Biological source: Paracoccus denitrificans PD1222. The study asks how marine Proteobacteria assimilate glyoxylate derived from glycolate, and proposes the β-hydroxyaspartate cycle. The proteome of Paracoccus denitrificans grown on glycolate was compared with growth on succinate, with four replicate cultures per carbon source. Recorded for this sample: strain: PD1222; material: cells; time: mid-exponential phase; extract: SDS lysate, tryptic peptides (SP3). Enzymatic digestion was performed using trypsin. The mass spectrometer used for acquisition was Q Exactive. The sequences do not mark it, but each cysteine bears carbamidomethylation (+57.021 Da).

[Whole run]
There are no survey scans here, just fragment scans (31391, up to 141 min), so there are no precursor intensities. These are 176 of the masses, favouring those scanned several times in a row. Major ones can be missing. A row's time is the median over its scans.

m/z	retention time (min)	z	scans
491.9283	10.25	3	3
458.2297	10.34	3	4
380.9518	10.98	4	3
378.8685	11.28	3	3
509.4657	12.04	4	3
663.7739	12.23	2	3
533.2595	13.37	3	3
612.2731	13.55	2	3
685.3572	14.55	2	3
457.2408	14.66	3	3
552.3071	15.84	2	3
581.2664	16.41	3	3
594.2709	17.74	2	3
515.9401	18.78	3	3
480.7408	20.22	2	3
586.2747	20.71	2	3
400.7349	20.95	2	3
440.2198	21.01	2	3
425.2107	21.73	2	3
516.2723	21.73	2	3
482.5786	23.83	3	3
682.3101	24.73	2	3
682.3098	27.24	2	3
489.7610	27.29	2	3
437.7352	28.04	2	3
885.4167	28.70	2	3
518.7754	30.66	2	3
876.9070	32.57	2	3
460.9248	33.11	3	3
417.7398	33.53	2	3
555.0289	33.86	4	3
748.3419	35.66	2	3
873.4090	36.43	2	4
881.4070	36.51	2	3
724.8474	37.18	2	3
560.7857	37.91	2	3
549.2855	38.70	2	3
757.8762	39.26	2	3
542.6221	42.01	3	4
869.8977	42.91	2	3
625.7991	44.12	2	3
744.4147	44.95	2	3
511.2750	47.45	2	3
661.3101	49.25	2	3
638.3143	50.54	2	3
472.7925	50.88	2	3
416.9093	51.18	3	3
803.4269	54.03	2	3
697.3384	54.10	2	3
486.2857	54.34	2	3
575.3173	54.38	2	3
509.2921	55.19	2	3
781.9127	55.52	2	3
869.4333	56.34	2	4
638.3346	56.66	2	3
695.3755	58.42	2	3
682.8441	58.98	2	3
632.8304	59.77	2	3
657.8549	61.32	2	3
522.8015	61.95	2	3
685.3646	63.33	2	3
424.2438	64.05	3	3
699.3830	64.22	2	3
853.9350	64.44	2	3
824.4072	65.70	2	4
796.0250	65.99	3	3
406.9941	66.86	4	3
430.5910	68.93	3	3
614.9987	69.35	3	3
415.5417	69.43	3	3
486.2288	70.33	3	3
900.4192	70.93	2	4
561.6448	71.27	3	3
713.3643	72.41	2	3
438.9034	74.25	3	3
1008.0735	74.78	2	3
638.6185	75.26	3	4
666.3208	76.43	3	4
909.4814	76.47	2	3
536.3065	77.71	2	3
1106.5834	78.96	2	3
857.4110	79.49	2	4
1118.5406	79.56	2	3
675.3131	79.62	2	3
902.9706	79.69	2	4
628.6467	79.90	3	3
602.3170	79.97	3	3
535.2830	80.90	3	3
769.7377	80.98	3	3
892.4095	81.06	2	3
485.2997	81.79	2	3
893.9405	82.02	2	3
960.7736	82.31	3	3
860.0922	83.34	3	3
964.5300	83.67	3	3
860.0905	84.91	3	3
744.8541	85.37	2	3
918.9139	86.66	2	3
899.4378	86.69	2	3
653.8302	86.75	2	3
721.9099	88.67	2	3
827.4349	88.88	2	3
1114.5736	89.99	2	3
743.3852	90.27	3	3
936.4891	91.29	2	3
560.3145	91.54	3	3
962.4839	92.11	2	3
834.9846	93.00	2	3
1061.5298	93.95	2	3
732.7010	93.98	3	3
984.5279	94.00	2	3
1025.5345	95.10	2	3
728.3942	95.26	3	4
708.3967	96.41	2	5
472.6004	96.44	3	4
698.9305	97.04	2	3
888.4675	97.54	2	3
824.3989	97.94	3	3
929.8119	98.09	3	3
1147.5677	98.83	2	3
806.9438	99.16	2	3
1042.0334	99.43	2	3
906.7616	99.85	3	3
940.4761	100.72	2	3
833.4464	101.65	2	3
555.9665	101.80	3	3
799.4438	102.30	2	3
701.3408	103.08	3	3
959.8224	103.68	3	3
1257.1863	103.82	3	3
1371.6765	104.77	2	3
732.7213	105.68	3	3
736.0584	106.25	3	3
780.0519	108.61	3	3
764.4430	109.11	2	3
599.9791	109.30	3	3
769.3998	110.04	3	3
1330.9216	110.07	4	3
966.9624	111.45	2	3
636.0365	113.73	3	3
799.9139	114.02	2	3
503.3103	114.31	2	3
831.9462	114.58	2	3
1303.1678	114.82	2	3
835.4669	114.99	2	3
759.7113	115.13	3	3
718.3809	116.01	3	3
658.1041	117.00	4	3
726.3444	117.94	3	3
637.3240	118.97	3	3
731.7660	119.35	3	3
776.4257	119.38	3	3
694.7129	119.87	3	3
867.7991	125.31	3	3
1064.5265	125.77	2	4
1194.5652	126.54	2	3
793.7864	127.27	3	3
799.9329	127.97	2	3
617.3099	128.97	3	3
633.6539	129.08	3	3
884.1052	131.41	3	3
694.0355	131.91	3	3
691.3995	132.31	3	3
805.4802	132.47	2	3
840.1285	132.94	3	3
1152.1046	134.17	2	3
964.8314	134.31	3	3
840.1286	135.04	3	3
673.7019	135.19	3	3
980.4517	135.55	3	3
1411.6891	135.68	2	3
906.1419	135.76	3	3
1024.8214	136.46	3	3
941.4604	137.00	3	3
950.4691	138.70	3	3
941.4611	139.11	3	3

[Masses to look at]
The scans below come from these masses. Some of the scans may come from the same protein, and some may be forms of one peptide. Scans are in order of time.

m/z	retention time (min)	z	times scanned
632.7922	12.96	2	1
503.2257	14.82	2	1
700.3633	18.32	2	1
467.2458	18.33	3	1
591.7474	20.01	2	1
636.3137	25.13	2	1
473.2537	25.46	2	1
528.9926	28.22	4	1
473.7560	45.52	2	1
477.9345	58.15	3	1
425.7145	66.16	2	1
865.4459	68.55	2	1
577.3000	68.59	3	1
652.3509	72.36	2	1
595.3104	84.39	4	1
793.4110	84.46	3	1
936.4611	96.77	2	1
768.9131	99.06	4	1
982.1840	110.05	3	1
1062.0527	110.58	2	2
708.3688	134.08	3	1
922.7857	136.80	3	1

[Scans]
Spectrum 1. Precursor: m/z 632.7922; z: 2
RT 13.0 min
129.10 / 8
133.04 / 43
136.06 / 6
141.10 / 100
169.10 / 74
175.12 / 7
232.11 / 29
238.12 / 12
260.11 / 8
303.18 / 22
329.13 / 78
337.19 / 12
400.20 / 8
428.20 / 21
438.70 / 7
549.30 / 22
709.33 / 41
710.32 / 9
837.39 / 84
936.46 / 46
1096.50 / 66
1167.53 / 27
Top candidate: PACVQCTATTR - 99%
Protein: Glutaredoxin-like protein NrdH (Pden_4375, A1BA95)
Peak annotations: 133.04 imm(C(cam)); 141.10 a_2; 169.10 b_2; 175.12 y_1; 232.11 CV-CO internal; 260.11 CV internal; 329.13 b_3; 400.20 a_4; 428.20 b_4; 549.30 y_5; 709.33 y_6; 837.39 y_7; 936.46 y_8; 1096.50 y_9; 1167.53 y_10

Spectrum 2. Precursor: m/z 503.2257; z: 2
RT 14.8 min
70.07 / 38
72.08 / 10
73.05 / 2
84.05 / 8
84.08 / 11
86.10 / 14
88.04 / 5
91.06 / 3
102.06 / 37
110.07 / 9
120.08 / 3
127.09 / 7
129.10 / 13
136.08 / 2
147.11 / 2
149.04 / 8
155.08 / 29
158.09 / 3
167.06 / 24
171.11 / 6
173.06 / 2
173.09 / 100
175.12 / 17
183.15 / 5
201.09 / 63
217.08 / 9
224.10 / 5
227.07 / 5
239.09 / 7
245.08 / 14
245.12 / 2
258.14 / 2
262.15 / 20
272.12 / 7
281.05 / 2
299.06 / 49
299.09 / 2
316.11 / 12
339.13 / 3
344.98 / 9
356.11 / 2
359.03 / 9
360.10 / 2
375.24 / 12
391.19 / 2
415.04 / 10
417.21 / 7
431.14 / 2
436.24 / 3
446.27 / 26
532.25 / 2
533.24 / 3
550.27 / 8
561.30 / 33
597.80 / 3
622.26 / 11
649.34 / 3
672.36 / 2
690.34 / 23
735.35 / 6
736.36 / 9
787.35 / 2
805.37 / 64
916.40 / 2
Top candidate: AEDEDALSR - 99%
Protein: Molybdopterin synthase catalytic subunit (Pden_2340, A1B4I7)
Peak annotations: 84.05 imm(E-H2O); 86.10 imm(L/I); 88.04 imm(D); 102.06 imm(E); 158.09 y_1-NH3; 173.09 a_2; 175.12 y_1; 201.09 b_2; 217.08 ED-CO internal; 227.07 ED-H2O internal; 245.08 ED internal; 245.12 y_2-NH3; 262.15 y_2; 316.11 b_3; 360.10 DED internal; 375.24 y_3; 431.14 DEDA internal; 446.27 y_4; 561.30 y_5; 690.34 y_6; 787.35 y_7-H2O; 805.37 y_7; 916.40 y_8-H2O

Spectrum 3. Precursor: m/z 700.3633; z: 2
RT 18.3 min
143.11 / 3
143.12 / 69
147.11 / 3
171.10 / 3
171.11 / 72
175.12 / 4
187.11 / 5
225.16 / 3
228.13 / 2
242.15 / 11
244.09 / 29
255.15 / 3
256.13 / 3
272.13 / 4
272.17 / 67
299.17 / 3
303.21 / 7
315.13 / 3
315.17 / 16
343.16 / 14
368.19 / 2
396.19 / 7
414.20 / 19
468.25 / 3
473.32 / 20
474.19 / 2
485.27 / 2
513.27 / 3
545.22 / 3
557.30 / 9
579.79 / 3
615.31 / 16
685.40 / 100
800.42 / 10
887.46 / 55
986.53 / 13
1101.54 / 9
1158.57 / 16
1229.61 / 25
Top candidate: AVAGDVSDPDAVRK - 99%
Protein: Short-chain dehydrogenase/reductase SDR (Pden_2377, A1B4M3)
Peak annotations: 143.12 a_2; 147.11 y_1; 171.11 b_2; 187.11 VS internal; 228.13 VAG internal; 242.15 b_3; 244.09 AGD internal; 299.17 b_4; 303.21 y_2; 343.16 VAGD internal; 396.19 b_5-H2O; 414.20 b_5; 473.32 y_4; 485.27 a_6; 513.27 b_6; 579.79 y_11++; 615.31 y_12++; 685.40 y_6; 800.42 y_7; 887.46 y_8; 986.53 y_9; 1101.54 y_10; 1158.57 y_11; 1229.61 y_12

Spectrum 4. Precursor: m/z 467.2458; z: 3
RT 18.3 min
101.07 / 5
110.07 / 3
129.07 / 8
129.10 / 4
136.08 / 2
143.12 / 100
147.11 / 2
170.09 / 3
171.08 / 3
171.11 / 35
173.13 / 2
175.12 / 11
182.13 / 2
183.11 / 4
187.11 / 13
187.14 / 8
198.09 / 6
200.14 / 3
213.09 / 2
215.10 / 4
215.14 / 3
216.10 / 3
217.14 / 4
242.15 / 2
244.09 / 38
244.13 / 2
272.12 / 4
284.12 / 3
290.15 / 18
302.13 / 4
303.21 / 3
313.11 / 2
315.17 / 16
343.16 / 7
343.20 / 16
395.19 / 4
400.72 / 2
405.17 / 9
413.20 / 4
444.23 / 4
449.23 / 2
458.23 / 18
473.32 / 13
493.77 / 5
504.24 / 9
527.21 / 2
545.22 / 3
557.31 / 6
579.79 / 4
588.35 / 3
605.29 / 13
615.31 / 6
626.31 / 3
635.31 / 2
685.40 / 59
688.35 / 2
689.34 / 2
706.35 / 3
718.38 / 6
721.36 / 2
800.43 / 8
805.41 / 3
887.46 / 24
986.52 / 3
Same neutral mass as scan 3, in a different charge state and at about the same time. The peaks in common include that scan's y_2, y_4, y_6, y_7, y_8, y_9, y_11++ and y_12++.
Top candidate: AVAGDVSDPDAVRK - 99%
Protein: Short-chain dehydrogenase/reductase SDR (Pden_2377, A1B4M3)
Peak annotations: 101.07 AG-CO internal; 129.07 AG internal; 129.10 y_1-H2O; 143.12 a_2; 147.11 y_1; 171.11 b_2; 187.11 VS internal; 213.09 DP internal; 215.10 DV internal; 242.15 b_3; 244.09 AGD internal; 272.12 GDV internal; 284.12 PDA internal; 302.13 DVS internal; 303.21 y_2; 343.16 VAGD internal; 343.20 y_6++; 400.72 y_7++; 444.23 y_8++; 473.32 y_4; 493.77 y_9++; 579.79 y_11++; 588.35 y_5; 615.31 y_12++; 685.40 y_6; 800.43 y_7; 887.46 y_8; 986.52 y_9

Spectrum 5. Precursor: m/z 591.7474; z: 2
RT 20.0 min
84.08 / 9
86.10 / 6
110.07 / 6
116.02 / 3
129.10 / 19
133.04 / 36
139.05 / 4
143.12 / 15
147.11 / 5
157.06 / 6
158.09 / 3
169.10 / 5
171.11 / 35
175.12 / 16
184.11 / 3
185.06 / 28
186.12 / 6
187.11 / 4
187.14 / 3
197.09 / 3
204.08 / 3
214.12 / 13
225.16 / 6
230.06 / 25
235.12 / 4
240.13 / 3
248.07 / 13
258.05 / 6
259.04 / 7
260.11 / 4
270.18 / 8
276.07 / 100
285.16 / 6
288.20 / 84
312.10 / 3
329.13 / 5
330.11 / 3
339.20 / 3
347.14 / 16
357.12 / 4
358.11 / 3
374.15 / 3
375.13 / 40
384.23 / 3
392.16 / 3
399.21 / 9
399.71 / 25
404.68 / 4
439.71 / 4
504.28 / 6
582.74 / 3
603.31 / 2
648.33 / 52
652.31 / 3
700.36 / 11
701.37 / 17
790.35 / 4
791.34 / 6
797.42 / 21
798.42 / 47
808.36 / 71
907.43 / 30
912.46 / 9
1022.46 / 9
Top candidate: CDVCGSTDLR - 99%
Protein: Adenylate kinase (adk, A1B049)
Peak annotations: 86.10 imm(L/I); 133.04 a_1; 158.09 y_1-NH3; 175.12 y_1; 248.07 a_2; 258.05 b_2-H2O; 260.11 VC internal; 276.07 b_2; 288.20 y_2; 347.14 a_3; 357.12 b_3-H2O; 375.13 b_3; 404.68 y_7++; 504.28 y_4; 582.74 precursor-H2O++; 648.33 y_6; 790.35 y_7-H2O; 791.34 y_7-NH3; 808.36 y_7; 907.43 y_8; 1022.46 y_9
Looks chimeric with: VAVNPPGQAAEK, charge 2, m/z 590.82; its peaks: 147.11 y_1; 171.11 b_2; 270.18 b_3; 384.23 b_4; 603.31 y_6; 700.36 y_7; 797.42 y_8

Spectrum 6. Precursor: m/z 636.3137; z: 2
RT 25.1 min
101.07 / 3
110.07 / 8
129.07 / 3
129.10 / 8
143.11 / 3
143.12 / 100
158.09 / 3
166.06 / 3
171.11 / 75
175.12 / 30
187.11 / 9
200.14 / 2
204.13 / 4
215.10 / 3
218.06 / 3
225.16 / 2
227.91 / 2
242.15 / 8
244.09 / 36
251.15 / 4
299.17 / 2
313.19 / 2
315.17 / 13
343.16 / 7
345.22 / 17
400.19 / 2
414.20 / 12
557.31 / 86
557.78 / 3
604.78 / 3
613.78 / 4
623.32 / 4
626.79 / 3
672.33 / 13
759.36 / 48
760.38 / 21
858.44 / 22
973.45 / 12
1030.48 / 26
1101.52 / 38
Compared with scan 3, this peptide measures about 128.10 Da lighter. Recurring here: that scan's b_2, b_3, b_4 and b_5. Shifted by that mass: that scan's y_2 to 175.12 (y_1 here), y_4 to 345.22 (y_3 here), y_6 to 557.31 (y_5 here), y_7 to 672.33 (y_6 here), y_8 to 759.36 (y_7 here).
Top candidate: AVAGDVSDPDAVR - 99%
Protein: Short-chain dehydrogenase/reductase SDR (Pden_2377, A1B4M3)
Peak annotations: 101.07 AG-CO internal; 129.07 AG internal; 143.12 a_2; 158.09 y_1-NH3; 171.11 b_2; 175.12 y_1; 187.11 VS internal; 215.10 DV internal; 242.15 b_3; 244.09 AGD internal; 299.17 b_4; 343.16 VAGD internal; 345.22 y_3; 414.20 b_5; 557.31 y_5; 672.33 y_6; 759.36 y_7; 858.44 y_8; 973.45 y_9; 1030.48 y_10; 1101.52 y_11

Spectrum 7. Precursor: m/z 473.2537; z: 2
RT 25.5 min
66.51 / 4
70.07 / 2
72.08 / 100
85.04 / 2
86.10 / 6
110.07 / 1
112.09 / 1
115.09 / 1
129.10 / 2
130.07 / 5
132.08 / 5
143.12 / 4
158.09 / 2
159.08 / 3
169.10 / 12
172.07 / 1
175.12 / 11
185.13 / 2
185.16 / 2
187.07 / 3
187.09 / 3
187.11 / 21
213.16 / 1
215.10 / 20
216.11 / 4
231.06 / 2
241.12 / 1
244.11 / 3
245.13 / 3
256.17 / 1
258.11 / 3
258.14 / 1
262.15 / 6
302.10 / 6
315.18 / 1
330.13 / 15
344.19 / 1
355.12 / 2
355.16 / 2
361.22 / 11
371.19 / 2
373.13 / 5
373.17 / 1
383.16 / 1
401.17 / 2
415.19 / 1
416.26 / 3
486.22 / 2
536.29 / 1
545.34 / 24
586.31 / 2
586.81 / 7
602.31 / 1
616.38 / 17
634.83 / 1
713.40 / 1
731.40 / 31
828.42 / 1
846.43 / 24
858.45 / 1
Top candidate: VDDAALVSR - 99%
Protein: Adenylate kinase (adk, A1B049)
Peak annotations: 72.08 imm(V); 86.10 imm(L/I); 112.09 imm(R-NH3); 158.09 y_1-NH3; 175.12 y_1; 185.13 AL internal; 185.16 LV-CO internal; 187.11 a_2; 213.16 LV internal; 215.10 b_2; 231.06 DD internal; 245.13 y_2-NH3; 256.17 AAL internal; 258.11 DAA internal; 262.15 y_2; 302.10 DDA internal; 330.13 b_3; 344.19 y_3-NH3; 361.22 y_3; 371.19 DAAL internal; 373.13 DDAA internal; 373.17 a_4; 383.16 b_4-H2O; 401.17 b_4; 545.34 y_5; 616.38 y_6; 713.40 y_7-H2O; 731.40 y_7; 828.42 y_8-H2O; 846.43 y_8

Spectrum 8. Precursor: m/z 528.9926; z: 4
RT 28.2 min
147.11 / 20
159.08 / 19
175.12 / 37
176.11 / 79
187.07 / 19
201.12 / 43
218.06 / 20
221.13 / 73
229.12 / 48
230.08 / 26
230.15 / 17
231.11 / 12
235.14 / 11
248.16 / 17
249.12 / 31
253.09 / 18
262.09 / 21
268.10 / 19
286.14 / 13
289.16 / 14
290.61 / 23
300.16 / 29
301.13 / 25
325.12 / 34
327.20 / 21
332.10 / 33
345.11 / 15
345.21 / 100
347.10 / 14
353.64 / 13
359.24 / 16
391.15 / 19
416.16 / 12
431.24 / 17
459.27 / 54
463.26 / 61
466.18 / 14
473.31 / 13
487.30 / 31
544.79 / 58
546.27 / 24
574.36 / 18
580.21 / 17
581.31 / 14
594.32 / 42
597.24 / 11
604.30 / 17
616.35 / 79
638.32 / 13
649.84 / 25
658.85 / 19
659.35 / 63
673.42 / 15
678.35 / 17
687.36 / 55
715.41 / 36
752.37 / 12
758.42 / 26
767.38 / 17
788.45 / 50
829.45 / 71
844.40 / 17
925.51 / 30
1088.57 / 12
Top candidate: FTCGNCGEVYHDVTKPTK - 99%
Protein: Adenylate kinase (adk, A1B049)
Peak annotations: 147.11 y_1; 159.08 GE-CO internal; 187.07 GE internal; 201.12 VT internal; 218.06 CG internal; 221.13 a_2; 229.12 EV internal; 230.15 y_2-H2O; 231.11 b_2-H2O; 248.16 y_2; 249.12 b_2; 253.09 HD internal; 262.09 TC internal; 286.14 GEV internal; 301.13 YH internal; 327.20 y_3-H2O; 332.10 CGN internal; 345.21 y_3; 347.10 CGE internal; 391.15 b_3-H2O; 463.26 y_8++; 466.18 b_4; 473.31 y_4; 544.79 y_9++; 574.36 y_5; 580.21 b_5; 594.32 y_10++; 649.84 y_11-H2O++; 658.85 y_11++; 673.42 y_6; 678.35 y_12-H2O++; 687.36 y_12++; 767.38 y_13++; 788.45 y_7; 844.40 y_15-NH3++; 925.51 y_8; 1088.57 y_9
Looks chimeric with: DNNVEQALR, charge 2, m/z 529.77; its peaks: 175.12 y_1; 230.08 b_2; 359.24 y_3; 487.30 y_4; 616.35 y_5; 715.41 y_6; 829.45 y_7

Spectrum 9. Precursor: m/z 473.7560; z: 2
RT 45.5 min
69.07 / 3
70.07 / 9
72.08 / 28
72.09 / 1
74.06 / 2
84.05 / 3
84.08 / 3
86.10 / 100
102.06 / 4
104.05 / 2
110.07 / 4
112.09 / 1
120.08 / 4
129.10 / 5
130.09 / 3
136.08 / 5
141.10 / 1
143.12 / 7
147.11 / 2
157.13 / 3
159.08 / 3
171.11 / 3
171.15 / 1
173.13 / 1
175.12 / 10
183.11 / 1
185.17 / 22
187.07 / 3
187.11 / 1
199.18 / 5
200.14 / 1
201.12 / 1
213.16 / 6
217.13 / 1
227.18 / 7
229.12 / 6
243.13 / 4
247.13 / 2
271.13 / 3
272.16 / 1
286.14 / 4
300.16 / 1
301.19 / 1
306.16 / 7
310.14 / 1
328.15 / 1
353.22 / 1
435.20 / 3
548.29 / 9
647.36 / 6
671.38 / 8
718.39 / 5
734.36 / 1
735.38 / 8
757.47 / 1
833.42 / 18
Top candidate: IDAVIEMR - 99%
Protein: Adenylate kinase (adk, A1B049)
Peak annotations: 72.08 imm(V); 84.05 imm(E-H2O); 86.10 imm(L/I); 102.06 imm(E); 104.05 imm(M); 112.09 imm(R-NH3); 143.12 AV-CO internal; 159.08 DA-CO internal; 171.11 AV internal; 175.12 y_1; 185.17 VI-CO internal; 187.07 DA internal; 201.12 a_2; 213.16 VI internal; 229.12 b_2; 243.13 IE internal; 272.16 a_3; 286.14 DAV internal; 300.16 b_3; 306.16 y_2; 435.20 y_3; 548.29 y_4; 647.36 y_5; 718.39 y_6; 833.42 y_7

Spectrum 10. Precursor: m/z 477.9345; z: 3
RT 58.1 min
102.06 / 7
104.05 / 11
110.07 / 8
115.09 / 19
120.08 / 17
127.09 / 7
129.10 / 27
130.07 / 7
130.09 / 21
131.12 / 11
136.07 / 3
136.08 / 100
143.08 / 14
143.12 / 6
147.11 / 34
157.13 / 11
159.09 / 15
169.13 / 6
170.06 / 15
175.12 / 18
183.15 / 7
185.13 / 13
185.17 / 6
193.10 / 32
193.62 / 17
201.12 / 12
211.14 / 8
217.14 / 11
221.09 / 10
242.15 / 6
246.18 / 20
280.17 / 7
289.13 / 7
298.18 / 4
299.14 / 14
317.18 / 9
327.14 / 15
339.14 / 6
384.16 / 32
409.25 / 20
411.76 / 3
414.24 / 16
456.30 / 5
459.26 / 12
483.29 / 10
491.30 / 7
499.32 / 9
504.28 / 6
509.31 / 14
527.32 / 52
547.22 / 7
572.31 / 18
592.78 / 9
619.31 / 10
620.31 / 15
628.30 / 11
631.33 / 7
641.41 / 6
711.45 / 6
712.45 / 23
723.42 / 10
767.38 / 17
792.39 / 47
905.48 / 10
Top candidate: KTSPLIGYYYVK - 99%
Protein: Adenylate kinase (adk, A1B049)
Peak annotations: 129.10 y_1-H2O; 130.09 y_1-NH3; 136.08 imm(Y); 147.11 y_1; 246.18 y_2; 280.17 SPL-H2O internal; 298.18 SPL internal; 317.18 b_3; 384.16 GYY internal; 409.25 y_3; 414.24 b_4; 499.32 a_5; 509.31 b_5-H2O; 527.32 b_5; 547.22 GYYY internal; 572.31 y_4; 792.39 y_6; 905.48 y_7

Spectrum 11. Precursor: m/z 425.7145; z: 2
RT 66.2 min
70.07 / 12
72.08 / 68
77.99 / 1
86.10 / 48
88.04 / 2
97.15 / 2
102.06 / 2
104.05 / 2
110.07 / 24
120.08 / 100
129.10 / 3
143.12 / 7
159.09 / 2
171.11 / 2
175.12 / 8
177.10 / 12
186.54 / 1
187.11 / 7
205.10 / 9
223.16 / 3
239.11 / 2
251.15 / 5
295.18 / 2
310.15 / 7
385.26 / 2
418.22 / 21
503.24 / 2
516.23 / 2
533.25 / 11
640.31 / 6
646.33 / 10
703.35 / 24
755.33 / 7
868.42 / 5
Top candidate: FGLDGWR - 99%
Protein: Molybdopterin synthase catalytic subunit (Pden_2340, A1B4I7)
Peak annotations: 86.10 imm(L/I); 88.04 imm(D); 120.08 imm(F); 143.12 GL-CO internal; 159.09 imm(W); 171.11 GL internal; 175.12 y_1; 177.10 a_2; 205.10 b_2; 418.22 y_3; 516.23 y_4-NH3; 533.25 y_4; 646.33 y_5; 703.35 y_6

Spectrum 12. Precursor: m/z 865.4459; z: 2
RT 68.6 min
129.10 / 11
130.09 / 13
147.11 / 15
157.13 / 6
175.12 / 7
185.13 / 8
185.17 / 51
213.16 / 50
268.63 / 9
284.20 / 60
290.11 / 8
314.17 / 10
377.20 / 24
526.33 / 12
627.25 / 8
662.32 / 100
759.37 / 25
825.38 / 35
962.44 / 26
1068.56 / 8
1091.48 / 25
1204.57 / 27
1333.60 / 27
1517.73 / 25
Top candidate: LVALEIEHYPGMTEK - 99%
Protein: Molybdopterin synthase catalytic subunit (Pden_2340, A1B4I7)
Peak annotations: 129.10 y_1-H2O; 130.09 y_1-NH3; 147.11 y_1; 157.13 AL-CO internal; 185.13 AL internal; 185.17 a_2; 213.16 b_2; 284.20 b_3; 314.17 ALE internal; 377.20 y_3; 526.33 b_5; 662.32 y_6; 759.37 y_13++; 825.38 y_7; 962.44 y_8; 1068.56 b_9; 1091.48 y_9; 1204.57 y_10; 1333.60 y_11; 1517.73 y_13

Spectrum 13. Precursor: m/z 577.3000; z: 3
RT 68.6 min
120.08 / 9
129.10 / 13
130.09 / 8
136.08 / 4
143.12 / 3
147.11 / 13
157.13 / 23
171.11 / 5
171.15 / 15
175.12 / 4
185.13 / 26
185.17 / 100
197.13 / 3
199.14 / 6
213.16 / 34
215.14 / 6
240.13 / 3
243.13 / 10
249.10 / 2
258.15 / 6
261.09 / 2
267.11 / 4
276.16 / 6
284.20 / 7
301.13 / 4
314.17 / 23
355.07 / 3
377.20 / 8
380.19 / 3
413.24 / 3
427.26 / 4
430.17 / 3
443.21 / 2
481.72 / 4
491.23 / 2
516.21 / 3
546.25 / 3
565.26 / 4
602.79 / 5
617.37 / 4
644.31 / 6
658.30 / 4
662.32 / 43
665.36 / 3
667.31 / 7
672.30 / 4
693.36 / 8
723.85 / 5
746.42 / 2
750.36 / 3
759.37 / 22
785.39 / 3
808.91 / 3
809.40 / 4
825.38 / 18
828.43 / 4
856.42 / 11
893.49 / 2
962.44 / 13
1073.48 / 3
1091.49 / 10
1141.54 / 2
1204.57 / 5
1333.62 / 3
The same neutral mass as scan 12, in a different charge state and at about the same time. Recurring here: scan 12's y_3, y_6, y_7, y_8, y_9, y_10, y_11 and y_13++.
Top candidate: LVALEIEHYPGMTEK - 99%
Protein: Molybdopterin synthase catalytic subunit (Pden_2340, A1B4I7)
Peak annotations: 129.10 y_1-H2O; 130.09 y_1-NH3; 136.08 imm(Y); 143.12 VA-CO internal; 147.11 y_1; 157.13 AL-CO internal; 171.11 VA internal; 185.13 AL internal; 185.17 a_2; 213.16 b_2; 215.14 LE-CO internal; 243.13 LE internal; 249.10 EH-H2O internal; 258.15 y_2-H2O; 267.11 EH internal; 276.16 y_2; 284.20 b_3; 301.13 HY internal; 314.17 ALE internal; 377.20 y_3; 380.19 IEH internal; 413.24 VALE internal; 427.26 ALEI internal; 430.17 EHY internal; 481.72 y_8++; 516.21 PGMTE internal; 546.25 y_9++; 565.26 y_5; 602.79 y_10++; 644.31 y_6-H2O; 658.30 y_11-H2O++; 662.32 y_6; 667.31 y_11++; 723.85 y_12++; 750.36 y_13-H2O++; 759.37 y_13++; 808.91 y_14++; 809.40 y_14++ isotope; 825.38 y_7; 962.44 y_8; 1073.48 y_9-H2O; 1091.49 y_9; 1204.57 y_10; 1333.62 y_11

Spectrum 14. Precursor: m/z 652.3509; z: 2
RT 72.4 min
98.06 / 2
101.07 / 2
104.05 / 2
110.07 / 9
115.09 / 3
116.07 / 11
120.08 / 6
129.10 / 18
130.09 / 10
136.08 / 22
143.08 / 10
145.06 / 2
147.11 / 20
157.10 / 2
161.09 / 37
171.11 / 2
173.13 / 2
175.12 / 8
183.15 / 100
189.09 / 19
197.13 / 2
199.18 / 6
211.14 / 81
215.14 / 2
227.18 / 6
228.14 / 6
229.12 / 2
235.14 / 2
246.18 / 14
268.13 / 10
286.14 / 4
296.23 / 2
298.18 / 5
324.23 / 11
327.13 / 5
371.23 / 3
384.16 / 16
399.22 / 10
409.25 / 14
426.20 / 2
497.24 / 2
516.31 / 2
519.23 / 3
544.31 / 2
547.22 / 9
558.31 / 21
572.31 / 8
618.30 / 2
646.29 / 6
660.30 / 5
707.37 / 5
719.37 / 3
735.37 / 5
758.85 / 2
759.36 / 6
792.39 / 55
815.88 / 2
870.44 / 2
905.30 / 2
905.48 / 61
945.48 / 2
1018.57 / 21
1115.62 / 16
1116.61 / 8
Against scan 10, the neutral mass is about 128.09 Da lighter. Shared peaks include that scan's y_1, y_2, y_3, y_4, y_6 and y_7. Moved by the same mass: scan 10's b_3 to 189.09 (b_2 here), b_4 to 286.14 (b_3 here), b_5 to 399.22 (b_4 here).
Top candidate: TSPLIGYYYVK - 99%
Protein: Adenylate kinase (adk, A1B049)
Peak annotations: 129.10 y_1-H2O; 130.09 y_1-NH3; 136.08 imm(Y); 147.11 y_1; 161.09 a_2; 171.11 IG internal; 183.15 PL-CO internal; 189.09 b_2; 199.18 LI-CO internal; 211.14 PL internal; 227.18 LI internal; 246.18 y_2; 268.13 b_3-H2O; 286.14 b_3; 298.18 SPL internal; 324.23 PLI internal; 327.13 YY internal; 371.23 a_4; 384.16 GYY internal; 399.22 b_4; 409.25 y_3; 426.20 YYV internal; 497.24 IGYY internal; 544.31 PLIGY internal; 547.22 GYYY internal; 558.31 y_9++; 572.31 y_4; 735.37 y_5; 792.39 y_6; 905.48 y_7; 1018.57 y_8; 1115.62 y_9

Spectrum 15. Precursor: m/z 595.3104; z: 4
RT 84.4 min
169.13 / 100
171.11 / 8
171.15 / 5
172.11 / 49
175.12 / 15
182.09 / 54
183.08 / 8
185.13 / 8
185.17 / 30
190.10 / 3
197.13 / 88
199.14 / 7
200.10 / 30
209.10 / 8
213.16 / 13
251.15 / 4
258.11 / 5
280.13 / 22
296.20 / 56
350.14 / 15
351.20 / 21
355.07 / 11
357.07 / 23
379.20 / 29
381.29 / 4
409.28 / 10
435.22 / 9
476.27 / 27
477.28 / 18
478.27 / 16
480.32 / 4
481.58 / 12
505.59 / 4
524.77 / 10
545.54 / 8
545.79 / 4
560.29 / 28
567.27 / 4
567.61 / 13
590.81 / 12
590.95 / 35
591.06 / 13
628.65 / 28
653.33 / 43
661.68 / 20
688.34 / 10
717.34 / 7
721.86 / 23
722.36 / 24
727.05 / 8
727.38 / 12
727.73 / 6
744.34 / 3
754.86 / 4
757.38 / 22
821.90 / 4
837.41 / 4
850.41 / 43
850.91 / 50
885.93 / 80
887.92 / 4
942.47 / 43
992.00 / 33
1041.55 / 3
Top candidate: QAPVVIAGEAHWAGFRPDMIGR - 99%
Protein: Glutaredoxin-like protein NrdH (Pden_4375, A1BA95)
Peak annotations: 169.13 PV-CO internal; 171.11 IG internal; 171.15 VV-CO internal; 172.11 a_2; 175.12 y_1; 182.09 b_2-H2O; 183.08 b_2-NH3; 185.13 IA internal; 185.17 VI-CO internal; 197.13 PV internal; 199.14 VV internal; 200.10 b_2; 209.10 AH internal; 213.16 VI internal; 258.11 AGE internal; 280.13 b_3-NH3; 296.20 PVV internal; 379.20 b_4-NH3; 409.28 PVVI internal; 476.27 y_4; 477.28 b_5-H2O; 478.27 b_5-NH3; 480.32 PVVIA internal; 481.58 y_12+++; 524.77 y_9++; 545.54 y_20++++; 545.79 y_20++++ isotope; 560.29 y_10++; 567.27 y_15+++; 590.81 precursor-H2O++++; 590.95 y_16+++; 591.06 precursor-NH3++++; 628.65 y_17+++; 653.33 y_11++; 661.68 y_18+++; 688.34 y_6; 721.86 y_12++; 722.36 y_12++ isotope; 727.05 y_20+++; 727.38 y_20+++ isotope; 757.38 y_13++; 821.90 y_14++; 850.41 y_15++; 850.91 y_15++ isotope; 885.93 y_16++; 942.47 y_17++; 992.00 y_18++; 1041.55 y_19++

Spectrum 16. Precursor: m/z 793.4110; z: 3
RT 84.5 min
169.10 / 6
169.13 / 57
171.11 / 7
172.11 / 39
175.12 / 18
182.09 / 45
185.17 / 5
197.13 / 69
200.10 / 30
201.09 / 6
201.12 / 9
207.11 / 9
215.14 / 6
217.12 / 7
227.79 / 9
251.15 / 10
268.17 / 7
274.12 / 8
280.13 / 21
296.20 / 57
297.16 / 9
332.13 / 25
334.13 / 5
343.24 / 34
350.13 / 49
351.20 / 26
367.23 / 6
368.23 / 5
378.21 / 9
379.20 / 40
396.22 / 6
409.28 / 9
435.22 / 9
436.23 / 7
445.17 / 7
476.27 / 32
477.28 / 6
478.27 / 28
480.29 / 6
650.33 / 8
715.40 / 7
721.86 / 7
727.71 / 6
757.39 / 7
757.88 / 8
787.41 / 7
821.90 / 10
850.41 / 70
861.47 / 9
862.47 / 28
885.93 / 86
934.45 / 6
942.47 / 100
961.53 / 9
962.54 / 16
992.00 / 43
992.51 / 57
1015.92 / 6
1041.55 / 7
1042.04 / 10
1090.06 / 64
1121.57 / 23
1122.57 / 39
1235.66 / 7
Same neutral mass as scan 15, at another charge and at about the same time. The peaks in common include scan 15's y_12++, y_13++, y_14++, y_15++, y_16++, y_17++, y_18++ and y_19++.
Top candidate: QAPVVIAGEAHWAGFRPDMIGR - 99%
Protein: Glutaredoxin-like protein NrdH (Pden_4375, A1BA95)
Peak annotations: 169.10 AP internal; 169.13 PV-CO internal; 171.11 IG internal; 172.11 a_2; 175.12 y_1; 182.09 b_2-H2O; 197.13 PV internal; 200.10 b_2; 201.09 EA internal; 268.17 APV internal; 280.13 b_3-NH3; 296.20 PVV internal; 297.16 b_3; 367.23 APVV internal; 368.23 a_4; 378.21 b_4-H2O; 379.20 b_4-NH3; 396.22 b_4; 409.28 PVVI internal; 476.27 y_4; 477.28 b_5-H2O; 478.27 b_5-NH3; 721.86 y_12++; 757.39 y_13++; 787.41 precursor-H2O+++; 821.90 y_14++; 850.41 y_15++; 885.93 y_16++; 942.47 y_17++; 992.00 y_18++; 992.51 y_18++ isotope; 1041.55 y_19++; 1042.04 y_19++ isotope; 1090.06 y_20++

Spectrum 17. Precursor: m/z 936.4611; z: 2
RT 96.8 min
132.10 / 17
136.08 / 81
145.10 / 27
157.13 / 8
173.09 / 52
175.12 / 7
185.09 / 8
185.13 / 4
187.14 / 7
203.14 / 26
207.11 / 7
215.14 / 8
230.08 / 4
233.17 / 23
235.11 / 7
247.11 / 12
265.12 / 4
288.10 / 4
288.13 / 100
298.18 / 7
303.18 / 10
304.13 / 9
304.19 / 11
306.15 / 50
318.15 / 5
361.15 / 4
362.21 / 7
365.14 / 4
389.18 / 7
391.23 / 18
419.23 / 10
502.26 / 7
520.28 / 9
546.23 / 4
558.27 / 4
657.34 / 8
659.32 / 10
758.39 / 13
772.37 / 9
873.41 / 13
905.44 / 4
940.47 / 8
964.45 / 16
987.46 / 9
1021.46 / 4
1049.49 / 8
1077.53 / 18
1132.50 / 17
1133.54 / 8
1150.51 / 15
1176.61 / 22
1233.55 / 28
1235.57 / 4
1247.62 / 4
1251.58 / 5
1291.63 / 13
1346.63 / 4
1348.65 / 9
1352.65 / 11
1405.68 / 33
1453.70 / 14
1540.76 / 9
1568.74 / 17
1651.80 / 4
Top candidate: ASFITGSYHLVDGGYTAL - 99%
Protein: Short-chain dehydrogenase/reductase SDR (Pden_2377, A1B4M3)
Peak annotations: 132.10 y_1; 136.08 imm(Y); 145.10 TA-CO internal; 173.09 TA internal; 185.13 y_2-H2O; 187.14 IT-CO internal; 203.14 y_2; 207.11 SF-CO internal; 215.14 IT internal; 230.08 DGG internal; 235.11 SF internal; 247.11 YT-H2O internal; 265.12 YT internal; 288.13 b_3-H2O; 304.19 y_3; 306.15 b_3; 362.21 FIT internal; 391.23 a_4; 419.23 b_4; 502.26 b_5-H2O; 520.28 b_5; 964.45 b_9; 1077.53 b_10; 1176.61 b_11; 1291.63 b_12; 1348.65 b_13; 1352.65 y_13; 1405.68 b_14; 1453.70 y_14; 1568.74 b_15

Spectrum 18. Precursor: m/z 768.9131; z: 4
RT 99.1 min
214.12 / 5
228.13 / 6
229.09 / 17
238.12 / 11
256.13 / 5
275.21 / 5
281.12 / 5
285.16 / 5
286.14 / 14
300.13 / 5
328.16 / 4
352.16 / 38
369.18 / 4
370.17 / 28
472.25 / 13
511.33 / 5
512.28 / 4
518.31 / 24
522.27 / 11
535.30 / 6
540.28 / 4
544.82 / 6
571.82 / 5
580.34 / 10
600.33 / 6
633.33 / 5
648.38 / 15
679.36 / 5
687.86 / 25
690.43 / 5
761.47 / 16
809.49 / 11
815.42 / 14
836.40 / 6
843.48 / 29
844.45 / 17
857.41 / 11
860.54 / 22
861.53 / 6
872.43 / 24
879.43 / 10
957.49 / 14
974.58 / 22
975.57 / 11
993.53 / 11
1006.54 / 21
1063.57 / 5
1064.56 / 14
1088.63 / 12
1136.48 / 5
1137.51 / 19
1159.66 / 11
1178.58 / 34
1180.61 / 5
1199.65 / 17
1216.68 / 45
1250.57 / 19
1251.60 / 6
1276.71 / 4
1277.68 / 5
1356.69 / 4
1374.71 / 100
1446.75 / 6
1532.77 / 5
Top candidate: GLGGLHLLVNNAGIGGPSAPVGDYPLDGWKK - 99%
Protein: Short-chain dehydrogenase/reductase SDR (Pden_2377, A1B4M3)
Peak annotations: 214.12 VN internal; 228.13 b_3; 229.09 NN internal; 238.12 PSA-H2O internal; 256.13 PSA internal; 275.21 y_2; 285.16 b_4; 286.14 LDG internal; 300.13 NNA internal; 328.16 VNN internal; 369.18 PVGD internal; 518.31 y_4; 535.30 b_6; 544.82 b_11++; 571.82 b_12-NH3++; 580.34 b_12++; 600.33 b_13-NH3++; 633.33 y_5; 648.38 b_7; 687.86 y_12++; 761.47 b_8; 815.42 y_15++; 843.48 y_7; 860.54 b_9; 872.43 y_17++; 957.49 y_19++; 974.58 b_10; 1006.54 y_8; 1088.63 b_11; 1159.66 b_12; 1178.58 y_10; 1199.65 b_13-NH3; 1216.68 b_13; 1277.68 y_11; 1356.69 y_12-H2O; 1374.71 y_12; 1532.77 y_14

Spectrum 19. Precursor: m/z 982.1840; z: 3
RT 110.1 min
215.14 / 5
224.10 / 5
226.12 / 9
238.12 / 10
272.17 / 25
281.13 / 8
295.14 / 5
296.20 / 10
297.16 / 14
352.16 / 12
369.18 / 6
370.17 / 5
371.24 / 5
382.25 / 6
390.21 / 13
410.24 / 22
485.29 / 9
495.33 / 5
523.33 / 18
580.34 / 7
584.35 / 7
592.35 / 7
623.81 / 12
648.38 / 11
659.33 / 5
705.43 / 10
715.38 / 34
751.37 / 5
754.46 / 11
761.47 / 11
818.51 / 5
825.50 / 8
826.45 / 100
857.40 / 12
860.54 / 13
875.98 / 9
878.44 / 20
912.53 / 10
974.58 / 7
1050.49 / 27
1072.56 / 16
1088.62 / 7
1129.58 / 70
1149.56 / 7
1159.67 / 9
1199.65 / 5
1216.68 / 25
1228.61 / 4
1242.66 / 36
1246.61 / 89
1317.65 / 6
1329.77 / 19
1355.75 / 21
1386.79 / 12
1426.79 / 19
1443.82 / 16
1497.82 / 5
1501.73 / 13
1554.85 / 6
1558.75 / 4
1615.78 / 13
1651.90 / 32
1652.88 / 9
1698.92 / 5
Against scan 18, the neutral mass is about 128.09 Da lighter. Recurring here: that scan's b_7, b_8, b_9, b_10, b_11, b_12 and b_13. Shifted by that mass: scan 18's y_4 to 390.21 (y_3 here), y_7 to 715.38 (y_6 here), y_8 to 878.44 (y_7 here), y_10 to 1050.49 (y_9 here), y_11 to 1149.56 (y_10 here).
Top candidate: GLGGLHLLVNNAGIGGPSAPVGDYPLDGWK - 99%
Protein: Short-chain dehydrogenase/reductase SDR (Pden_2377, A1B4M3)
Peak annotations: 369.18 PVGD internal; 390.21 y_3; 623.81 y_11++; 648.38 b_7; 659.33 y_12++; 715.38 y_6; 751.37 y_14++; 761.47 b_8; 860.54 b_9; 878.44 y_7; 974.58 b_10; 1050.49 y_9; 1088.62 b_11; 1149.56 y_10; 1159.67 b_12; 1199.65 b_13-NH3; 1216.68 b_13; 1246.61 y_11; 1317.65 y_12; 1329.77 b_14; 1386.79 b_15; 1426.79 b_16-NH3; 1443.82 b_16; 1501.73 y_14; 1558.75 y_15; 1615.78 y_16; 1698.92 b_19
Looks chimeric with: LTVPGAALLGCSAGLVNVPR, charge 2, m/z 983.05; its peaks: 215.14 b_2; 272.17 y_2; 371.24 y_3; 485.29 y_4; 584.35 y_5; 754.46 y_7; 825.50 y_8; 1072.56 y_10; 1129.58 y_11; 1242.66 y_12; 1355.75 y_13; 1497.82 y_15; 1554.85 y_16; 1651.90 y_17

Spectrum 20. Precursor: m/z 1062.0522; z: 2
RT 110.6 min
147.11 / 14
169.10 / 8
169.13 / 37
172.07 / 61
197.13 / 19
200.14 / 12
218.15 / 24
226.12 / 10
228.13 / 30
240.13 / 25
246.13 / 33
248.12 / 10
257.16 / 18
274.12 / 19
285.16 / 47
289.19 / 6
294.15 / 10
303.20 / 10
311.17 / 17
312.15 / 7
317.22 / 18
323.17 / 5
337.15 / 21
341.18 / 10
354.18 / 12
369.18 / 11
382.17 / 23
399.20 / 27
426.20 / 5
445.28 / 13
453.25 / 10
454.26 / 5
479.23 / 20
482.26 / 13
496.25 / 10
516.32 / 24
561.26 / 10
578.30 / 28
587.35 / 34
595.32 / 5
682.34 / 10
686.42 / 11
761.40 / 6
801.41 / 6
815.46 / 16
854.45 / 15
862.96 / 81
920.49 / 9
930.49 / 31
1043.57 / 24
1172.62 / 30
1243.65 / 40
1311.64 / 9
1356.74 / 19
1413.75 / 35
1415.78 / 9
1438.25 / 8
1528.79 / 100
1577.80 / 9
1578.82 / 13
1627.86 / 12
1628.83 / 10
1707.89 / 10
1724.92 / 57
Top candidate: GNLNPVDGLAEIDEVAAQVAK - 99%
Protein: Adenylate kinase (adk, A1B049)
Peak annotations: 147.11 y_1; 169.13 PV-CO internal; 172.07 b_2; 197.13 PV internal; 200.14 y_2-H2O; 218.15 y_2; 228.13 NL internal; 257.16 a_3; 285.16 b_3; 311.17 NPV internal; 317.22 y_3; 369.18 PVDG internal; 382.17 b_4-NH3; 399.20 b_4; 426.20 NPVD internal; 445.28 y_4; 479.23 b_5-NH3; 482.26 PVDGL internal; 496.25 b_5; 516.32 y_5; 578.30 b_6-NH3; 587.35 y_6; 595.32 b_6; 686.42 y_7; 815.46 y_8; 862.96 y_17++; 930.49 y_9; 1043.57 y_10; 1172.62 y_11; 1243.65 y_12; 1356.74 y_13; 1413.75 y_14; 1528.79 y_15; 1627.86 y_16; 1707.89 y_17-NH3; 1724.92 y_17

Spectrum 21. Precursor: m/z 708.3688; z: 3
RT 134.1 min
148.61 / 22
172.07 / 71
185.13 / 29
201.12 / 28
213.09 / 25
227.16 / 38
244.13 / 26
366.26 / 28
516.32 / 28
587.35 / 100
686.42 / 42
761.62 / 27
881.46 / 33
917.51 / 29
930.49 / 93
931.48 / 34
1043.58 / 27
The same neutral mass as scan 20, at another charge, but 24 min later. Shared peaks include that scan's b_2, y_5, y_6, y_7, y_9 and y_10.
Top candidate: GNLNPVDGLAEIDEVAAQVAK - 90%
Protein: Adenylate kinase (adk, A1B049)
Peak annotations: 172.07 b_2; 185.13 LA internal; 201.12 y_2-NH3; 516.32 y_5; 587.35 y_6; 686.42 y_7; 930.49 y_9; 1043.58 y_10

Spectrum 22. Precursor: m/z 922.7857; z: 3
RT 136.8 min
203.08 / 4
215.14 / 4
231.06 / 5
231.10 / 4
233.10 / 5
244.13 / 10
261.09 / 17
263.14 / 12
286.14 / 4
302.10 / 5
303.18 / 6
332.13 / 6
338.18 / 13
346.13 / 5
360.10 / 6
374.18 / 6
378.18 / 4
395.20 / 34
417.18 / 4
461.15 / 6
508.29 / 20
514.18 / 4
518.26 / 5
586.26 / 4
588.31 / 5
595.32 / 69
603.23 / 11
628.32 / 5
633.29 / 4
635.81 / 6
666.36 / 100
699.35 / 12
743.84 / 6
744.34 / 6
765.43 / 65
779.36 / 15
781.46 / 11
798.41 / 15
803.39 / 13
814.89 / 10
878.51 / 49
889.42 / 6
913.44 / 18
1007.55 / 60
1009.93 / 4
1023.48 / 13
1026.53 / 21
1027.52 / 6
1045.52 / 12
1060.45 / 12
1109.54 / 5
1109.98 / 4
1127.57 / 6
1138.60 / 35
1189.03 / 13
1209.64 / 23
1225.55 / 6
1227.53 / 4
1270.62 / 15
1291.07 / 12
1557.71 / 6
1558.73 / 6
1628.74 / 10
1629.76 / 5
Top candidate: GLDYHLVDLTEDDAAMELVASLGYR - 99%
Protein: Glutaredoxin-like protein NrdH (Pden_4375, A1BA95)
Peak annotations: 203.08 AM internal; 215.14 LT internal; 231.06 DD internal; 231.10 TE internal; 233.10 ME-CO internal; 261.09 ME internal; 286.14 b_3; 302.10 DDA internal; 332.13 AME internal; 338.18 y_2; 360.10 EDD internal; 374.18 MEL internal; 378.18 y_3-NH3; 395.20 y_3; 461.15 TEDD internal; 508.29 y_4; 586.26 b_5; 595.32 y_5; 666.36 y_6; 699.35 b_6; 743.84 b_13++; 744.34 b_13++ isotope; 765.43 y_7; 779.36 b_14++; 798.41 b_7; 814.89 b_15++; 878.51 y_8; 913.44 b_8; 1007.55 y_9; 1026.53 b_9; 1127.57 b_10; 1138.60 y_10; 1209.64 y_11; 1557.71 b_14; 1628.74 b_15

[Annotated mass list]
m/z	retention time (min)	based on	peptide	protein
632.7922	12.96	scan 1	PACVQCTATTR	Glutaredoxin-like protein NrdH (A1BA95)
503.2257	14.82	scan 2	AEDEDALSR	Molybdopterin synthase catalytic subunit (A1B4I7)
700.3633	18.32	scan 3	AVAGDVSDPDAVRK	Short-chain dehydrogenase/reductase SDR (A1B4M3)
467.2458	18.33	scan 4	AVAGDVSDPDAVRK	Short-chain dehydrogenase/reductase SDR (A1B4M3)
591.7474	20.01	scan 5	CDVCGSTDLR	adk
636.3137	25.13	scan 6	AVAGDVSDPDAVR	Short-chain dehydrogenase/reductase SDR (A1B4M3)
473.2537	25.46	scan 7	VDDAALVSR	adk
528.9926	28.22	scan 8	FTCGNCGEVYHDVTKPTK	adk
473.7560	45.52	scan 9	IDAVIEMR	adk
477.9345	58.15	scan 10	KTSPLIGYYYVK	adk
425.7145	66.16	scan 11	FGLDGWR	Molybdopterin synthase catalytic subunit (A1B4I7)
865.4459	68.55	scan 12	LVALEIEHYPGMTEK	Molybdopterin synthase catalytic subunit (A1B4I7)
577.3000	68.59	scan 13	LVALEIEHYPGMTEK	Molybdopterin synthase catalytic subunit (A1B4I7)
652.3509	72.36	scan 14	TSPLIGYYYVK	adk
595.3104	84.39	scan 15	QAPVVIAGEAHWAGFRPDMIGR	Glutaredoxin-like protein NrdH (A1BA95)
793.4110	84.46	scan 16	QAPVVIAGEAHWAGFRPDMIGR	Glutaredoxin-like protein NrdH (A1BA95)
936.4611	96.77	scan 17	ASFITGSYHLVDGGYTAL	Short-chain dehydrogenase/reductase SDR (A1B4M3)
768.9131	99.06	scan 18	GLGGLHLLVNNAGIGGPSAPVGDYPLDGWKK	Short-chain dehydrogenase/reductase SDR (A1B4M3)
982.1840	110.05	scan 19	GLGGLHLLVNNAGIGGPSAPVGDYPLDGWK	Short-chain dehydrogenase/reductase SDR (A1B4M3)
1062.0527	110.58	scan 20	GNLNPVDGLAEIDEVAAQVAK	adk
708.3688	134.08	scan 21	GNLNPVDGLAEIDEVAAQVAK	adk
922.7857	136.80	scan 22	GLDYHLVDLTEDDAAMELVASLGYR	Glutaredoxin-like protein NrdH (A1BA95)

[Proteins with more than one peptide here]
- Scans 1, 15, 16 and 22: 3 peptides of Glutaredoxin-like protein NrdH (Pden_4375, A1BA95). These scans cover residues 9-19 and 25-71 of its 73 residues.
- Scans 2, 11, 12 and 13: 3 peptides of Molybdopterin synthase catalytic subunit (Pden_2340, A1B4I7). These scans cover residues 40-54, 67-73 and 135-143 of its 146 residues.
- Scans 3, 4, 6, 17, 18 and 19: 5 peptides of Short-chain dehydrogenase/reductase SDR (Pden_2377, A1B4M3). These scans cover residues 60-73, 80-110 and 232-249 of its 249 residues.
- Scans 5, 7, 8, 9, 10, 14, 20 and 21: 7 peptides of Adenylate kinase (adk, A1B049). These scans cover residues 107-123, 128-145, 150-159 and 179-211 of its 218 residues.